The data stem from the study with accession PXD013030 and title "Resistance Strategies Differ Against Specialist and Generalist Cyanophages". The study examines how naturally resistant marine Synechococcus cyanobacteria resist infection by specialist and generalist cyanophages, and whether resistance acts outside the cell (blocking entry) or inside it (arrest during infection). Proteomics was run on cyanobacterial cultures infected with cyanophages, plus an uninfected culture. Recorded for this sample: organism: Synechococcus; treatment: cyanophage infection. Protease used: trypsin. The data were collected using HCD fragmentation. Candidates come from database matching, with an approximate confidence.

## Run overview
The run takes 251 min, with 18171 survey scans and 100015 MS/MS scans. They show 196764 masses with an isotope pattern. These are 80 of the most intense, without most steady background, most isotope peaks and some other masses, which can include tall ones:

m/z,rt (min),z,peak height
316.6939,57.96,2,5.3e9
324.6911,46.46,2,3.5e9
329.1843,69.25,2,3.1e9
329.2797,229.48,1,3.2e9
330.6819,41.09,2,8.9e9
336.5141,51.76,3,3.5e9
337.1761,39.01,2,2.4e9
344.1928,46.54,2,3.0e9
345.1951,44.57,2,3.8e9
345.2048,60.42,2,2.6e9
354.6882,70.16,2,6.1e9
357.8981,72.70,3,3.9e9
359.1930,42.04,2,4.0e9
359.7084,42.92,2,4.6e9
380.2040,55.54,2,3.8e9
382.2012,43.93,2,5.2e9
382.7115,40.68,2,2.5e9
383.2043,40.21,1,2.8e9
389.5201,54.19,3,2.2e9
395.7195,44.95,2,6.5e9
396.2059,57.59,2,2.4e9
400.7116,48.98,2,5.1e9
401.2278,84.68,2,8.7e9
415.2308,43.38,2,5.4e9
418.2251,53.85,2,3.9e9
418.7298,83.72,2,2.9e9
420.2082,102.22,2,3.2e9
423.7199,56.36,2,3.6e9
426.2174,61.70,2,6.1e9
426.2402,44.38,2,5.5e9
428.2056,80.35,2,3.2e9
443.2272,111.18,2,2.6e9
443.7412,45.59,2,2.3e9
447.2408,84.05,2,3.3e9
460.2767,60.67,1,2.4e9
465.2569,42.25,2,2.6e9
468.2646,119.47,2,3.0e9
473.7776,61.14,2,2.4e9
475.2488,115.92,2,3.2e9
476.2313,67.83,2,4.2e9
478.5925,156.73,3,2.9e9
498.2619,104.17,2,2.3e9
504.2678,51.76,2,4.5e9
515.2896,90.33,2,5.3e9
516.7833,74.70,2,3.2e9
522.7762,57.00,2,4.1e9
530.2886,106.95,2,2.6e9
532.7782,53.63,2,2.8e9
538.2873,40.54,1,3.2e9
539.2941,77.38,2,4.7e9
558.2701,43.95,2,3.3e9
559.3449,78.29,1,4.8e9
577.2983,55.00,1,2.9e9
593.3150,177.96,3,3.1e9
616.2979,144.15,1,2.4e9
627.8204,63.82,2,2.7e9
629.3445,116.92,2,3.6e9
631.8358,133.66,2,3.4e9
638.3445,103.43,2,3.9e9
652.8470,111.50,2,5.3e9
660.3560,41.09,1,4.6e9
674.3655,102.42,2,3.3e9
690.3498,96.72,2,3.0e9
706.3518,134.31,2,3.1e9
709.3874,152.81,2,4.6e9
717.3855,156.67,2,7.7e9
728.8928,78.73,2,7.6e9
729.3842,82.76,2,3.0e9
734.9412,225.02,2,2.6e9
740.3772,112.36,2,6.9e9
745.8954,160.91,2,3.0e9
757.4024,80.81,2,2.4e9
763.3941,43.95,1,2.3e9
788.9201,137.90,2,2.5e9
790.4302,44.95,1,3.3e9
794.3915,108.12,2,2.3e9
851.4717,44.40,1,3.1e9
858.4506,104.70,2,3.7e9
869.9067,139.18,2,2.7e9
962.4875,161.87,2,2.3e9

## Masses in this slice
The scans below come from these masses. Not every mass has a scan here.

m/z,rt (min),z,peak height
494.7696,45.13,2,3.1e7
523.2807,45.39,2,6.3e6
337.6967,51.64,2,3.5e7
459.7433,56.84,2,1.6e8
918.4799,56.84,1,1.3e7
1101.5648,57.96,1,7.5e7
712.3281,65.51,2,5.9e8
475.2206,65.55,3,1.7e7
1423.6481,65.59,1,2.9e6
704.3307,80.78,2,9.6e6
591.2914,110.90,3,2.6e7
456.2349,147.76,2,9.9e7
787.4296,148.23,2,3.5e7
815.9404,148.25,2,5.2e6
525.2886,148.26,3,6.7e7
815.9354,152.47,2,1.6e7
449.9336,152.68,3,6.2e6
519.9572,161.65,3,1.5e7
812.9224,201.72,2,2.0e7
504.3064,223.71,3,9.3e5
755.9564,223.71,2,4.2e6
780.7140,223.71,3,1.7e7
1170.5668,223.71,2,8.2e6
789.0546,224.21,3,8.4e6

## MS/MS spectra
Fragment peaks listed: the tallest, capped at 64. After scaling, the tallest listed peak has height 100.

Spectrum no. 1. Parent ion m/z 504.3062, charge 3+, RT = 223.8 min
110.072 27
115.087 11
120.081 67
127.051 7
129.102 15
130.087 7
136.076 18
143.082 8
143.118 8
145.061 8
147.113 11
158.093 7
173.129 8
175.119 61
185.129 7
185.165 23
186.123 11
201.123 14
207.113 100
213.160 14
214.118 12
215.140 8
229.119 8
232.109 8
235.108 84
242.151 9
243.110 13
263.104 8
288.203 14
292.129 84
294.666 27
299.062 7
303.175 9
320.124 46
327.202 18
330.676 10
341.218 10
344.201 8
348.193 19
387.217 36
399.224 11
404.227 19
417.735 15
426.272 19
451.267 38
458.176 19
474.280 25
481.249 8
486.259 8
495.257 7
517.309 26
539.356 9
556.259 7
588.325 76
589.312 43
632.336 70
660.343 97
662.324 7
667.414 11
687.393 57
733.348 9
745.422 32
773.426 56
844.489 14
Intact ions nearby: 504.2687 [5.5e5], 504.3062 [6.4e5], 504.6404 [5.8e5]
Assignment: LVNVLQVLDLTQR - 99%
Labelled peaks: 158.093 (y(1)-NH3) | 175.119 (y(1)) | 185.165 (a(2)) | 213.160 (b(2)) | 303.175 (y(2)) | 327.202 (b(3)) | 341.218 (int(VLQ)) | 404.227 (y(3)) | 426.272 (b(4)) | 517.309 (y(4)) | 539.356 (b(5)) | 632.336 (y(5)) | 667.414 (b(6)) | 745.422 (y(6)) | 844.489 (y(7))

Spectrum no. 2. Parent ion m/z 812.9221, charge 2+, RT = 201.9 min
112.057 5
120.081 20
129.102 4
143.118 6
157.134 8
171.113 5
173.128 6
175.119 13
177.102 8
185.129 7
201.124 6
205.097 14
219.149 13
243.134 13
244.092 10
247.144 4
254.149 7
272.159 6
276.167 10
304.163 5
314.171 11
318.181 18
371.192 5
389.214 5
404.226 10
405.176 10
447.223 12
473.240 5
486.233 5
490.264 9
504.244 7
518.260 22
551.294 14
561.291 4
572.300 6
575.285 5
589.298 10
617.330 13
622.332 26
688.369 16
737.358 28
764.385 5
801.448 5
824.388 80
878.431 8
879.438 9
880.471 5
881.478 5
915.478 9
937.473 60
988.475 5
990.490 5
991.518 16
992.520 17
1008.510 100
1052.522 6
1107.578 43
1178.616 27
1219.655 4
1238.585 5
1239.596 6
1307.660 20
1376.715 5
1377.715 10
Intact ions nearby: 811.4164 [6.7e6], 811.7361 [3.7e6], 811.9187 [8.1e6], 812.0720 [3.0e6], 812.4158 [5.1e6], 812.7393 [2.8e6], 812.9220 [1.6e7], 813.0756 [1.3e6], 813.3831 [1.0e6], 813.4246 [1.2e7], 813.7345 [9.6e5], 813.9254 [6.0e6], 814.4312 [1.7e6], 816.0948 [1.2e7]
Assignment: GFIEAVALSDAFQTR - 99%
Labelled peaks: 120.081 (Imm-F) | 143.118 (int(AV-CO)) | 157.134 (int(AL-CO)) | 171.113 (int(AV)) | 173.128 (int(LS-CO)) | 175.119 (y(1)) | 177.102 (a(2)) | 185.129 (int(AL)) | 201.124 (int(LS)) | 205.097 (b(2)) | 243.134 (int(IE)) | 254.149 (int(ALS-H2O)) | 272.159 (int(ALS)) | 276.167 (y(2)) | 314.171 (int(IEA)) | 318.181 (b(3)) | 371.192 (int(EAVA)) | 404.226 (y(3)) | 447.223 (b(4)) | 490.264 (a(5)) | 518.260 (b(5)) | 551.294 (y(4)) | 617.330 (b(6)) | 622.332 (y(5)) | 688.369 (b(7)) | 737.358 (y(6)) | 801.448 (b(8)) | 824.388 (y(7)) | 937.473 (y(8)) | 1008.510 (y(9)) | 1107.578 (y(10)) | 1178.616 (y(11)) | 1307.660 (y(12))

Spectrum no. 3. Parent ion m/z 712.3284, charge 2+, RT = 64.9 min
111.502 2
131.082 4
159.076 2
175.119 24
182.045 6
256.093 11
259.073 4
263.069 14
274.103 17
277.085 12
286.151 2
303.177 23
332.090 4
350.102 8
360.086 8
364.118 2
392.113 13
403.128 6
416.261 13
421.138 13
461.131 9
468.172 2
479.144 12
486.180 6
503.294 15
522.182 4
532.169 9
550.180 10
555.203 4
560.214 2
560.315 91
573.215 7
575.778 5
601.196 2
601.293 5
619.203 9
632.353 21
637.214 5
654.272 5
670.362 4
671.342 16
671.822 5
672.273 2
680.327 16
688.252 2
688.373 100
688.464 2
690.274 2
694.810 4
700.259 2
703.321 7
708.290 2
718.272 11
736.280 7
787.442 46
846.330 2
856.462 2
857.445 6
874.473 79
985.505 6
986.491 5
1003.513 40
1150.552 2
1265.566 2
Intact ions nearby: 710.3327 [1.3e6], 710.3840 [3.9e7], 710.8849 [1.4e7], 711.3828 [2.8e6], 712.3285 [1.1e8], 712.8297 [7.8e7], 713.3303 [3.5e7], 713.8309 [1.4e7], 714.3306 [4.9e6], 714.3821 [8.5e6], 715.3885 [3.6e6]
Assignment: ASDM(ox)ESVQGSIQR - 99%
Labelled peaks: 131.082 (a(2)) | 159.076 (b(2)) | 175.119 (y(1)) | 256.093 (b(3)-H2O) | 259.073 (int(M(ox)E-H2O)) | 263.069 (int(DM(ox))) | 274.103 (b(3)) | 277.085 (int(M(ox)E)) | 286.151 (y(2)-NH3) | 303.177 (y(2)) | 332.090 (int(SDM(ox)-H2O)) | 350.102 (int(SDM(ox))) | 364.118 (int(M(ox)ES)) | 392.113 (int(DM(ox)E)) | 403.128 (b(4)-H2O) | 416.261 (y(3)) | 421.138 (b(4)) | 479.144 (int(SDM(ox)E)) | 486.180 (b(5)-CH4SO) | 503.294 (y(4)) | 522.182 (a(5)) | 532.169 (b(5)-H2O) | 550.180 (b(5)) | 560.315 (y(5)) | 573.215 (b(6)-CH4SO) | 575.778 (y(10) 2+) | 619.203 (b(6)-H2O) | 637.214 (b(6)) | 670.362 (y(6)-H2O) | 671.342 (y(6)-NH3) | 680.327 (precursor-CH4SO 2+) | 688.373 (y(6)) | 703.321 (precursor-H2O 2+) | 708.290 (a(7)) | 718.272 (b(7)-H2O) | 736.280 (b(7)) | 787.442 (y(7)) | 846.330 (b(8)-H2O) | 856.462 (y(8)-H2O) | 857.445 (y(8)-NH3) | 874.473 (y(8)) | 985.505 (y(9)-H2O) | 986.491 (y(9)-NH3) | 1003.513 (y(9)) | 1150.552 (y(10))

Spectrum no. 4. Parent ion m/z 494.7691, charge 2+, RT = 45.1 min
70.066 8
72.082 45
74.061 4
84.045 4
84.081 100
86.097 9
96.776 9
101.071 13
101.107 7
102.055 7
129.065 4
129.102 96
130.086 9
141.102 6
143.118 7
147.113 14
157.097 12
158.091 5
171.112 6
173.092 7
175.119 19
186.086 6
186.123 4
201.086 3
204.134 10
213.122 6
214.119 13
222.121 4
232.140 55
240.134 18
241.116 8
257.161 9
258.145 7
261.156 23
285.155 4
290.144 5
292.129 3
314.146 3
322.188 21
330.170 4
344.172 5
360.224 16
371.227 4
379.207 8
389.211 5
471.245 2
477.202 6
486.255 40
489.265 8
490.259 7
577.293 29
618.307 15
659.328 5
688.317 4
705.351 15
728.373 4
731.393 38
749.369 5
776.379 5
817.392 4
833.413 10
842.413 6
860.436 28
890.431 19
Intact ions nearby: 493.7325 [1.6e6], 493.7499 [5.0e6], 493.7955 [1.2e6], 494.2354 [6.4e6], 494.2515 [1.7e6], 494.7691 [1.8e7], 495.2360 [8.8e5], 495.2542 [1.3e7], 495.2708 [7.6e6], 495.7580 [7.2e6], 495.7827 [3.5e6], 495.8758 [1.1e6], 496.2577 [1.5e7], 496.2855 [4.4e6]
Assignment: KEIEEVGGK - 99%
Labelled peaks: 72.082 (Imm-V) | 84.045 (Imm-E-H2O) | 84.081 (Imm-K-NH3) | 86.097 (Imm-L/I) | 101.107 (a(1)) | 102.055 (Imm-E) | 129.102 (y(1)-H2O) | 130.086 (y(1)-NH3) | 147.113 (y(1)) | 186.123 (y(2)-H2O) | 204.134 (y(2)) | 214.119 (int(VGG)) | 240.134 (b(2)-H2O) | 241.116 (b(2)-NH3) | 258.145 (b(2)) | 261.156 (y(3)) | 360.224 (y(4)) | 371.227 (b(3)) | 471.245 (int(IEEV)) | 486.255 (precursor-NH3 2+) | 489.265 (y(5)) | 618.307 (y(6)) | 731.393 (y(7)) | 860.436 (y(8))

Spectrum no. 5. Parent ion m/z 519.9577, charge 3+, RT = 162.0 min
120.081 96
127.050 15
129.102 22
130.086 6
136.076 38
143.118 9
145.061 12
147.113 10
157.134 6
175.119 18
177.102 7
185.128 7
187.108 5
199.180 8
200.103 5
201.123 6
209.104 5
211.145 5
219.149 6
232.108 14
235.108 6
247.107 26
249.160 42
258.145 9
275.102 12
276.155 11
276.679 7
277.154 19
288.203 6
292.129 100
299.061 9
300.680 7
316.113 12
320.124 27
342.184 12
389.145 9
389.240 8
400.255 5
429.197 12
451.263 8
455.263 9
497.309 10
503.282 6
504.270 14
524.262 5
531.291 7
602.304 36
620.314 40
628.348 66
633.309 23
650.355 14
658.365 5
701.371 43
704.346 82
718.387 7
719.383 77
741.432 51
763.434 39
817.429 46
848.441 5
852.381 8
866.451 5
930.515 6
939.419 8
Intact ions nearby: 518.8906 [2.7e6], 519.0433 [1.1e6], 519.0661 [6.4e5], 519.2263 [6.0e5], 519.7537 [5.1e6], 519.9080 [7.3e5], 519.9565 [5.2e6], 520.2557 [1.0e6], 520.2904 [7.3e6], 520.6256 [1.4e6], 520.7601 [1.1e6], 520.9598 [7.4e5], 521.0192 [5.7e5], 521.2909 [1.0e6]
Assignment: TGKPLMIIAEDIEK - 99%
Labelled peaks: 129.102 (y(1)-H2O) | 130.086 (y(1)-NH3) | 147.113 (y(1)) | 249.160 (b(5) 2+) | 258.145 (y(2)-H2O) | 276.155 (y(2)) | 316.113 (int(AED)) | 342.184 (int(PLM)) | 389.240 (y(3)) | 429.197 (int(IAED)) | 497.309 (b(5)) | 504.270 (y(4)) | 628.348 (b(6)) | 633.309 (y(5)) | 704.346 (y(6)) | 741.432 (b(7)) | 817.429 (y(7)) | 930.515 (y(8))

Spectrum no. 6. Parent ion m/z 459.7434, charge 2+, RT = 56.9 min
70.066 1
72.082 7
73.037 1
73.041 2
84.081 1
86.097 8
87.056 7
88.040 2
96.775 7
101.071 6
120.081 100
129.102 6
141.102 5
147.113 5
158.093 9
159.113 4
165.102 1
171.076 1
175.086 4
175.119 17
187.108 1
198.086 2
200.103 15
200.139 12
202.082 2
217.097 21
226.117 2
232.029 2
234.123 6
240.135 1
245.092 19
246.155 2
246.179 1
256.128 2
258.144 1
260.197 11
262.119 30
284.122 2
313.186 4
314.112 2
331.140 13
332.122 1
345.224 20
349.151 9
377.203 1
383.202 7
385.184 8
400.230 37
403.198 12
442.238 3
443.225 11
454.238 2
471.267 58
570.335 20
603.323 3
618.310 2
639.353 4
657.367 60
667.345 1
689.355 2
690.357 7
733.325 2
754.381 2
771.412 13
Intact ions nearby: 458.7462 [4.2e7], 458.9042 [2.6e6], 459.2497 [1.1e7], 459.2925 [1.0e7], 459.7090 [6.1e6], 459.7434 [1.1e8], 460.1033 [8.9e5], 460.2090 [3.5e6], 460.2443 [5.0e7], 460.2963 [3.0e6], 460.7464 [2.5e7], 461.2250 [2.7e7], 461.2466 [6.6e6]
Assignment: FNSVAPQR - 99%
Labelled peaks: 70.066 (Imm-P) | 72.082 (Imm-V) | 87.056 (Imm-N) | 101.071 (Imm-Q) | 120.081 (Imm-F) | 158.093 (y(1)-NH3) | 159.113 (int(SV-CO)) | 175.119 (y(1)) | 187.108 (int(SV)) | 202.082 (int(NS)) | 226.117 (int(PQ)) | 234.123 (a(2)) | 240.135 (int(SVA-H2O)) | 245.092 (b(2)-NH3) | 258.144 (int(SVA)) | 262.119 (b(2)) | 331.140 (b(3)-H2O) | 332.122 (b(3)-NH3) | 349.151 (b(3)) | 377.203 (y(7)-H2O 2+) | 383.202 (y(3)-NH3) | 400.230 (y(3)) | 454.238 (y(4)-NH3) | 471.267 (y(4)) | 570.335 (y(5)) | 639.353 (y(6)-H2O) | 657.367 (y(6)) | 754.381 (y(7)-NH3) | 771.412 (y(7))

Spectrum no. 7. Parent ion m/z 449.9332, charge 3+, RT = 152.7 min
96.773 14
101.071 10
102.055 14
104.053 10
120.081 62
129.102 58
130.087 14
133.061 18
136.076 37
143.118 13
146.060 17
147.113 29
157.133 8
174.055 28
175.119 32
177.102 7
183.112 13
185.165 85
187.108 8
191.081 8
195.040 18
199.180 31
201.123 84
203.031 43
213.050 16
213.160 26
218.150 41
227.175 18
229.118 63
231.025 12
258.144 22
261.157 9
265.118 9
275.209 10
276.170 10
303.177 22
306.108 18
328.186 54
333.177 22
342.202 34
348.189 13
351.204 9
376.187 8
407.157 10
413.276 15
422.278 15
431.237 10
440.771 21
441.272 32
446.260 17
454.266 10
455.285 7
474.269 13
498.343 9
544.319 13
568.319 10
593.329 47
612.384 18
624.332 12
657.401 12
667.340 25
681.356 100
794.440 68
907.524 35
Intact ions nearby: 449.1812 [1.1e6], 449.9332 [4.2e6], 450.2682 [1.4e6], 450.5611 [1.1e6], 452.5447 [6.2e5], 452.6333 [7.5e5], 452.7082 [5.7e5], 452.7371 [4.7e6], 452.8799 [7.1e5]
Assignment: IVDILLGSDFKK - 99%
Labelled peaks: 120.081 (Imm-F) | 129.102 (y(1)-H2O) | 130.087 (y(1)-NH3) | 147.113 (y(1)) | 185.165 (a(2)) | 213.160 (b(2)) | 258.144 (int(LGS)) | 275.209 (y(2)) | 328.186 (b(3)) | 342.202 (int(DIL)) | 407.157 (int(GSDF)) | 413.276 (a(4)) | 422.278 (y(3)) | 441.272 (b(4)) | 454.266 (y(8) 2+) | 455.285 (int(DILL)) | 568.319 (y(10) 2+) | 624.332 (y(5)) | 681.356 (y(6)) | 794.440 (y(7)) | 907.524 (y(8))

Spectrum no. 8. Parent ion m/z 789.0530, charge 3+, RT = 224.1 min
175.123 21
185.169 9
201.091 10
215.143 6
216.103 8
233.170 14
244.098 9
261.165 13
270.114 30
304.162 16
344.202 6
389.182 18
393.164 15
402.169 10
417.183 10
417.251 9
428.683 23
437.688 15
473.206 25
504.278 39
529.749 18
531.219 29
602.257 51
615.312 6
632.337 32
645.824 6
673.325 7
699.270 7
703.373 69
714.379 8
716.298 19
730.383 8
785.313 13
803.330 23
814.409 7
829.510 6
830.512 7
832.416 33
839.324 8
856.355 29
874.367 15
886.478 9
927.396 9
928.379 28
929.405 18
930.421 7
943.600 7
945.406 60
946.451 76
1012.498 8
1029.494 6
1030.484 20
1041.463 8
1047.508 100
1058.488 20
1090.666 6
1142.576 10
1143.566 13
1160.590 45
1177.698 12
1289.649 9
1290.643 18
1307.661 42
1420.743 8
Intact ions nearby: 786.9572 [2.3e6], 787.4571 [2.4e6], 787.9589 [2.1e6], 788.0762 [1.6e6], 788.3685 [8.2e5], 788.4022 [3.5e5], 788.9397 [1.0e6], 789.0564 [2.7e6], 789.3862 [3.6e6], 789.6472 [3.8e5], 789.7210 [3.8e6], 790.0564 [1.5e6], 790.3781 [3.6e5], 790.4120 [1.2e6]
Assignment: (+26)-AGDFNANSAAIFLTNEAQSLER - 25%
Labelled peaks: 304.162 (y(2)) | 504.278 (y(4)) | 531.219 (b(5)) | 602.257 (b(6)) | 615.312 (y(5)-NH3) | 632.337 (y(5)) | 645.824 (y(11)-NH3 2+) | 699.270 (b(7)-NH3) | 703.373 (y(6)) | 716.298 (b(7)) | 803.330 (b(8)) | 814.409 (y(7)-H2O) | 832.416 (y(7)) | 856.355 (b(9)-H2O) | 874.367 (b(9)) | 927.396 (b(10)-H2O) | 928.379 (b(10)-NH3) | 945.406 (b(10)) | 946.451 (y(8)) | 1029.494 (y(9)-H2O) | 1030.484 (y(9)-NH3) | 1041.463 (b(11)-NH3) | 1047.508 (y(9)) | 1058.488 (b(11)) | 1142.576 (y(10)-H2O) | 1143.566 (y(10)-NH3) | 1160.590 (y(10)) | 1289.649 (y(11)-H2O) | 1290.643 (y(11)-NH3) | 1307.661 (y(11)) | 1420.743 (y(12))

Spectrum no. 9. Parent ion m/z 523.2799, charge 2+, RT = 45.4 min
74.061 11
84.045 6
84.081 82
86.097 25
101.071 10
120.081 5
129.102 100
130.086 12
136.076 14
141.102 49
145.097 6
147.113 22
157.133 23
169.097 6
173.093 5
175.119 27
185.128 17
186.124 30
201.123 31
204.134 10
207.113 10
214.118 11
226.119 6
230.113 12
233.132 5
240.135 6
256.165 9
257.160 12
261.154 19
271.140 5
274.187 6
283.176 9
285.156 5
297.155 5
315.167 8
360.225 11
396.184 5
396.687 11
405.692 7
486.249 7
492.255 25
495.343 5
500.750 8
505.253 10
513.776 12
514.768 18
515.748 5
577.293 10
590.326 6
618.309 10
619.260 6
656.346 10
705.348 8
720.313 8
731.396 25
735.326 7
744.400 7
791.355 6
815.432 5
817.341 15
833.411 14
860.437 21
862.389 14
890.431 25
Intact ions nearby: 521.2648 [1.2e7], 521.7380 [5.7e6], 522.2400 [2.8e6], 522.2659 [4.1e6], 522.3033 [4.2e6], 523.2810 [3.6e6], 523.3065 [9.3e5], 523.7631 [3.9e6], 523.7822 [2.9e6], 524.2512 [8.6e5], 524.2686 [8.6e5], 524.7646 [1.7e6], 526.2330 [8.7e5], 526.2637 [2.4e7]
Against scan 4, this peptide measures about 57.02 Da heavier. Recurring here: that scan's y(1), y(2), y(3), y(4), y(6), y(7) and y(8). Shifted by that mass: scan 4's b(2) to 315.167.
Assignment: (cam)-KEIEEVGGK - 75% / K(cam)EIEEVGGK - 15%
Labelled peaks (first sequence): 84.045 (Imm-E-H2O) | 84.081 (Imm-K-NH3) | 86.097 (Imm-L/I) | 129.102 (y(1)-H2O) | 130.086 (y(1)-NH3) | 147.113 (y(1)) | 186.124 (b(1)) | 204.134 (y(2)) | 214.118 (int(VGG)) | 261.154 (y(3)) | 297.155 (b(2)-H2O) | 315.167 (b(2)) | 360.225 (y(4)) | 514.768 (precursor-NH3 2+) | 618.309 (y(6)) | 731.396 (y(7)) | 860.437 (y(8))

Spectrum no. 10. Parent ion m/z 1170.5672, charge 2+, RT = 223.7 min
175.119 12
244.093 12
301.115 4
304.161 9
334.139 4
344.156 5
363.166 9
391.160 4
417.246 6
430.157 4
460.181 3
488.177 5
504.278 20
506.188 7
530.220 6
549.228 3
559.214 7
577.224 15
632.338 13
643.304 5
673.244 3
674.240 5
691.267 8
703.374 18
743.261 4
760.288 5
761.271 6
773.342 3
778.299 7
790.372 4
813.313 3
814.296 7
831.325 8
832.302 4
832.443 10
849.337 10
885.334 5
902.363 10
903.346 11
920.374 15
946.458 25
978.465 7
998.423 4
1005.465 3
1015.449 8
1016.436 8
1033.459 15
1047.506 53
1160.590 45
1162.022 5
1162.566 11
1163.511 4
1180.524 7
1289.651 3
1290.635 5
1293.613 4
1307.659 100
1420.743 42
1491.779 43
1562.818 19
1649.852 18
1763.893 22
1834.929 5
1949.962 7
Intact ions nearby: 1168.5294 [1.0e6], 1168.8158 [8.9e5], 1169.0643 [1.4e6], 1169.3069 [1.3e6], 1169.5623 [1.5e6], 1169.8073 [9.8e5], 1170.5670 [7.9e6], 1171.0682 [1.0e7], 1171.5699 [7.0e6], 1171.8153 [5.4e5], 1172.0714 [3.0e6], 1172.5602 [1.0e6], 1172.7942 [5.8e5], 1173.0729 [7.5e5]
Assignment: AGDFN(deam)ANSAAIFLTNEAQSLER - 90%
Labelled peaks: 175.119 (y(1)) | 244.093 (b(3)) | 301.115 (int(N(deam)AN)) | 304.161 (y(2)) | 334.139 (int(FN(deam)A)) | 344.156 (int(ANSA)) | 363.166 (a(4)) | 391.160 (b(4)) | 417.246 (y(3)) | 488.177 (b(5)-H2O) | 504.278 (y(4)) | 506.188 (b(5)) | 549.228 (a(6)) | 559.214 (b(6)-H2O) | 577.224 (b(6)) | 632.338 (y(5)) | 674.240 (b(7)-NH3) | 691.267 (b(7)) | 703.374 (y(6)) | 760.288 (b(8)-H2O) | 761.271 (b(8)-NH3) | 778.299 (b(8)) | 831.325 (b(9)-H2O) | 849.337 (b(9)) | 902.363 (b(10)-H2O) | 903.346 (b(10)-NH3) | 920.374 (b(10)) | 946.458 (y(8)) | 1005.465 (a(11)) | 1015.449 (b(11)-H2O) | 1016.436 (b(11)-NH3) | 1033.459 (b(11)) | 1047.506 (y(9)) | 1160.590 (y(10)) | 1180.524 (b(12)) | 1289.651 (y(11)-H2O) | 1290.635 (y(11)-NH3) | 1293.613 (b(13)) | 1307.659 (y(11)) | 1420.743 (y(12)) | 1491.779 (y(13)) | 1562.818 (y(14)) | 1649.852 (y(15)) | 1763.893 (y(16)) | 1834.929 (y(17)) | 1949.962 (y(18))

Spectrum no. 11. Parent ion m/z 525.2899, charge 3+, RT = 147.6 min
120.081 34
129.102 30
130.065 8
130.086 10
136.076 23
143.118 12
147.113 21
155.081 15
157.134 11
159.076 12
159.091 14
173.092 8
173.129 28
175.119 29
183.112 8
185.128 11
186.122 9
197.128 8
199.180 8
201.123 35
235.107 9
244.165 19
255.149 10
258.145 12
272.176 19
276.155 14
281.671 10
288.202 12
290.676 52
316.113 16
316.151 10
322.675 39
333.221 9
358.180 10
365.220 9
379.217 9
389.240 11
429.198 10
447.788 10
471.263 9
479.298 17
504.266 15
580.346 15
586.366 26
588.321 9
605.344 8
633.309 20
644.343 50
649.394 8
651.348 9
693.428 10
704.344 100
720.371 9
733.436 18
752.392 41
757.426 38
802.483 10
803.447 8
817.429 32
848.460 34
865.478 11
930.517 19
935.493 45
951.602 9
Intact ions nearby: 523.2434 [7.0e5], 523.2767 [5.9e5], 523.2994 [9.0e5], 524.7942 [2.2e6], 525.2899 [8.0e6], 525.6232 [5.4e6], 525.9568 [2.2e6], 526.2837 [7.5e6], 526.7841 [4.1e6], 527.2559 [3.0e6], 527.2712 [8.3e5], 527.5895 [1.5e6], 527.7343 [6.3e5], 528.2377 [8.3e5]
Against scan 5, this peptide measures about 16.00 Da heavier. Shared peaks include that scan's y(1), y(2), y(3), y(4), y(5), y(6), y(7) and y(8). Shifted by that mass: scan 5's b(6) to 644.343, b(7) to 757.426.
Assignment: TGKPLM(ox)IIAEDIEK - 99%
Labelled peaks: 129.102 (y(1)-H2O) | 130.086 (y(1)-NH3) | 147.113 (y(1)) | 159.076 (b(2)) | 258.145 (y(2)-H2O) | 276.155 (y(2)) | 316.113 (int(AED)) | 322.675 (b(6) 2+) | 358.180 (int(PLM(ox))) | 379.217 (b(7) 2+) | 389.240 (y(3)) | 429.198 (int(IAED)) | 471.263 (int(PLM(ox)I)) | 479.298 (b(5)-H2O) | 504.266 (y(4)) | 580.346 (b(6)-CH4SO) | 633.309 (y(5)) | 644.343 (b(6)) | 693.428 (b(7)-CH4SO) | 704.344 (y(6)) | 757.426 (b(7)) | 817.429 (y(7)) | 930.517 (y(8))

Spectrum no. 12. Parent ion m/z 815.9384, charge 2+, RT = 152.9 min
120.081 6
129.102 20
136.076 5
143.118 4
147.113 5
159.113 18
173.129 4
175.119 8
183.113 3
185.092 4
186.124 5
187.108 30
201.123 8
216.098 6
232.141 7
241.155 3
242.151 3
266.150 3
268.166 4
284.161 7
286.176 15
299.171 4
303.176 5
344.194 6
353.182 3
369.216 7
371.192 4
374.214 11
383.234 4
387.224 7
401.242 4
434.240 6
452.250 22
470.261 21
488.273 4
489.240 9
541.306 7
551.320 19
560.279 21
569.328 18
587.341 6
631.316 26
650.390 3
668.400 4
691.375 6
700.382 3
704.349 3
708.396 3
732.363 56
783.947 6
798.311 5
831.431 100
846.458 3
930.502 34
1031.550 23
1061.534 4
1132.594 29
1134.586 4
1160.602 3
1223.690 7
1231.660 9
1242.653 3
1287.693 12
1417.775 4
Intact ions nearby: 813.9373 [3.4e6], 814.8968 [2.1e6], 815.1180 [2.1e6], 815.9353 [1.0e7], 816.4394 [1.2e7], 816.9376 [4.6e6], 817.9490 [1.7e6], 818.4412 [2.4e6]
Assignment: (cam)-TGKPLM(ox)IIAEDIEK - 35%
Labelled peaks: 129.102 (y(1)-H2O) | 147.113 (y(1)) | 216.098 (b(2)) | 344.194 (b(3)) | 704.349 (y(6)) | 708.396 (y(12) 2+) | 783.947 (precursor-CH4SO 2+) | 930.502 (y(8)) | 1223.690 (y(11)-CH4SO) | 1242.653 (b(11)) | 1287.693 (y(11))

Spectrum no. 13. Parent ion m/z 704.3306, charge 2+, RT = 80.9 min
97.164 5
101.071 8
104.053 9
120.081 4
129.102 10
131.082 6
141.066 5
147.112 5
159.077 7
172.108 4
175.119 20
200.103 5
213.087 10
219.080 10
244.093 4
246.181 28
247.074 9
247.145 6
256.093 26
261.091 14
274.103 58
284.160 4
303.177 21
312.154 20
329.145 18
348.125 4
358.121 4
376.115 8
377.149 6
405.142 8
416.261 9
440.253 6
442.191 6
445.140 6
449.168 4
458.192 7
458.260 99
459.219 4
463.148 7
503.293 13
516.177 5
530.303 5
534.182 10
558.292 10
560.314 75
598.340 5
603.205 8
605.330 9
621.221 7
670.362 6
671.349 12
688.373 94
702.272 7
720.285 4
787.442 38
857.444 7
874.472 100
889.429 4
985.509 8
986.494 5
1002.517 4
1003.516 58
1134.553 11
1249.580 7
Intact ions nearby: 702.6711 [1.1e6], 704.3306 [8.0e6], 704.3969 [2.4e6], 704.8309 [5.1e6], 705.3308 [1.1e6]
Compared with scan 3, this peptide measures about 16.00 Da lighter. Shared peaks include scan 3's y(2), y(3), y(4), y(5), y(6), y(7), y(8) and y(9). Moved by the same mass: that scan's b(4) to 405.142, b(5) to 534.182, b(6) to 621.221, b(7) to 720.285, y(10) to 1134.553.
Assignment: ASDMESVQGSIQR - 99%
Labelled peaks: 101.071 (Imm-Q) | 104.053 (Imm-M) | 131.082 (a(2)) | 141.066 (b(2)-H2O) | 159.077 (b(2)) | 175.119 (y(1)) | 219.080 (int(DM-CO)) | 247.074 (int(DM)) | 256.093 (b(3)-H2O) | 261.091 (int(ME)) | 274.103 (b(3)) | 303.177 (y(2)) | 348.125 (int(MES)) | 376.115 (int(DME)) | 377.149 (a(4)) | 405.142 (b(4)) | 416.261 (y(3)) | 463.148 (int(SDME)) | 503.293 (y(4)) | 516.177 (b(5)-H2O) | 534.182 (b(5)) | 560.314 (y(5)) | 603.205 (b(6)-H2O) | 621.221 (b(6)) | 670.362 (y(6)-H2O) | 671.349 (y(6)-NH3) | 688.373 (y(6)) | 702.272 (b(7)-H2O) | 720.285 (b(7)) | 787.442 (y(7)) | 857.444 (y(8)-NH3) | 874.472 (y(8)) | 985.509 (y(9)-H2O) | 986.494 (y(9)-NH3) | 1003.516 (y(9)) | 1134.553 (y(10)) | 1249.580 (y(11))

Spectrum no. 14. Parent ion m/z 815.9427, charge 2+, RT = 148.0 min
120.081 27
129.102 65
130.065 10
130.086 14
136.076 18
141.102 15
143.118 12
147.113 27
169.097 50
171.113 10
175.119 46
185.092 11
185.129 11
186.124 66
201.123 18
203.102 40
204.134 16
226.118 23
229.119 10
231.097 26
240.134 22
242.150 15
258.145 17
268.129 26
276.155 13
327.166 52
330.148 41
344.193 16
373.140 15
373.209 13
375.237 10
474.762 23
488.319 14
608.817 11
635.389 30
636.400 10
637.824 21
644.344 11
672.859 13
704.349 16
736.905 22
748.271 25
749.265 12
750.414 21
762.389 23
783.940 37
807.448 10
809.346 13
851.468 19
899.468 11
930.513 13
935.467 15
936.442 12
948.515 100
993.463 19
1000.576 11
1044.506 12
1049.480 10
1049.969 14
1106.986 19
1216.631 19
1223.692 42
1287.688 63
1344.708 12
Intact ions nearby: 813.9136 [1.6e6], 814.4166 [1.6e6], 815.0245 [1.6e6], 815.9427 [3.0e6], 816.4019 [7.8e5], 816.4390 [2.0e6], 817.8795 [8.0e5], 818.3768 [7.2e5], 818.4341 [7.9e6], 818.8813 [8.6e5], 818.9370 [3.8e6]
Assignment: unidentified

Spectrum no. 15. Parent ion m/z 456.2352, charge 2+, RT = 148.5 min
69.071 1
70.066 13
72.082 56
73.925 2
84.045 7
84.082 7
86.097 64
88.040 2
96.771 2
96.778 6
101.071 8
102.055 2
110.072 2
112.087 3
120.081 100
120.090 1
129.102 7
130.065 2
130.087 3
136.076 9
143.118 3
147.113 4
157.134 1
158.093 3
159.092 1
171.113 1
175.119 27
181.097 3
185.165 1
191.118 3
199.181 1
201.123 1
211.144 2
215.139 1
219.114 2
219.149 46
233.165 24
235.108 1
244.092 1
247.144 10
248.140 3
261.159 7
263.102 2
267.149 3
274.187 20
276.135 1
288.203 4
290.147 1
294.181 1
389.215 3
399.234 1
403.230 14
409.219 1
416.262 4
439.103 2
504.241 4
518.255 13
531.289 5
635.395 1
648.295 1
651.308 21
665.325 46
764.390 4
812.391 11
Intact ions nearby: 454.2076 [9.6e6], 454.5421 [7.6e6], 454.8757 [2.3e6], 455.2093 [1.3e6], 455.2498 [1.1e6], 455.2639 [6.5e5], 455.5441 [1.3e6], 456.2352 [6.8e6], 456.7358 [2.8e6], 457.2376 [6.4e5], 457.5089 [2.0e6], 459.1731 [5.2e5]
Assignment: FLFDDVR - 70% / FIFDDVR - 25%
Labelled peaks (first sequence): 72.082 (Imm-V) | 86.097 (Imm-L/I) | 88.040 (Imm-D) | 112.087 (Imm-R-NH3) | 120.081 (Imm-F) | 158.093 (y(1)-NH3) | 175.119 (y(1)) | 233.165 (a(2)) | 235.108 (int(FD-CO)) | 261.159 (b(2)) | 263.102 (int(FD)) | 274.187 (y(2)) | 389.215 (y(3)) | 504.241 (y(4)) | 651.308 (y(5)) | 764.390 (y(6))

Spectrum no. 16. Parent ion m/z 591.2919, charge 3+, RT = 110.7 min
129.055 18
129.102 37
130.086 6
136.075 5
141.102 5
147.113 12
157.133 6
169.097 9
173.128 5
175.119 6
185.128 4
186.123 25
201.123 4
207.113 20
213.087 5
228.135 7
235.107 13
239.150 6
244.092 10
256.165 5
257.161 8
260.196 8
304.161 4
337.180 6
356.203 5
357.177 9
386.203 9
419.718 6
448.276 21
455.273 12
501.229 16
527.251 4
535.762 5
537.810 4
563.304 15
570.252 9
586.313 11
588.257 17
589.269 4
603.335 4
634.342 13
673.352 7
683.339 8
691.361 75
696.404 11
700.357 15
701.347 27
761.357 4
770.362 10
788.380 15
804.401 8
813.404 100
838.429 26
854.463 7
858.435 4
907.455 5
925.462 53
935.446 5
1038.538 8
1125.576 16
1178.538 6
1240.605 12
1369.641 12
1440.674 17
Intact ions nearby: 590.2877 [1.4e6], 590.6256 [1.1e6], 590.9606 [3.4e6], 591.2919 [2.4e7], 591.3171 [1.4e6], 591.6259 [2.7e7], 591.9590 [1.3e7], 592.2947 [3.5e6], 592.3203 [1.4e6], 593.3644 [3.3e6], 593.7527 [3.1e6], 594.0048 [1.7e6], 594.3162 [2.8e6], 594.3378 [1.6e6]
Assignment: RQAVMNPDNTFYSVK as its M+2 isotope - 70% / RQAVMN(deam)PDNTFYSVK as its M+1 isotope - 10%
Labelled peaks (first sequence): 129.102 (y(1)-H2O) | 130.086 (y(1)-NH3) | 136.075 (Imm-Y) | 147.113 (y(1)) | 356.203 (b(3)) | 455.273 (b(4)) | 527.251 (y(9)-NH3 2+) | 535.762 (y(9) 2+) | 586.313 (b(5)) | 700.357 (b(6)) | 858.435 (y(7))

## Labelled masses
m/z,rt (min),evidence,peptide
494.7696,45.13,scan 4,KEIEEVGGK
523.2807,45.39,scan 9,(cam)-KEIEEVGGK (site uncertain)
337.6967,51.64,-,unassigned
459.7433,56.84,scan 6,FNSVAPQR
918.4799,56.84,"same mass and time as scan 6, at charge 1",FNSVAPQR
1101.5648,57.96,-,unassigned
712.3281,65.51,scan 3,ASDM(ox)ESVQGSIQR
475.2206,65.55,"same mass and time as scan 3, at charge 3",ASDM(ox)ESVQGSIQR
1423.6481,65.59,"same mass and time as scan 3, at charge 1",ASDM(ox)ESVQGSIQR
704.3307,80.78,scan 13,ASDMESVQGSIQR
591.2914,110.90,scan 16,RQAVMNPDNTFYSVK as its M+2 isotope (uncertain)
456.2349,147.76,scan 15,FLFDDVR (I or L uncertain)
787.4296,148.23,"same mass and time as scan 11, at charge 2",TGKPLM(ox)IIAEDIEK
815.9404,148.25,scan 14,unassigned
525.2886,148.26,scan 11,TGKPLM(ox)IIAEDIEK
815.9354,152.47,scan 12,(cam)-TGKPLM(ox)IIAEDIEK (only a guess)
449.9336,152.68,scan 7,IVDILLGSDFKK
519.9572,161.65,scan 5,TGKPLMIIAEDIEK
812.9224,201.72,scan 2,GFIEAVALSDAFQTR
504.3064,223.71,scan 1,LVNVLQVLDLTQR
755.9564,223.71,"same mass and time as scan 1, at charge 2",LVNVLQVLDLTQR
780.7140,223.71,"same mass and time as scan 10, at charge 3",AGDFN(deam)ANSAAIFLTNEAQSLER
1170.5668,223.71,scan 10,AGDFN(deam)ANSAAIFLTNEAQSLER
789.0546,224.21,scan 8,(+26)-AGDFNANSAAIFLTNEAQSLER (only a guess)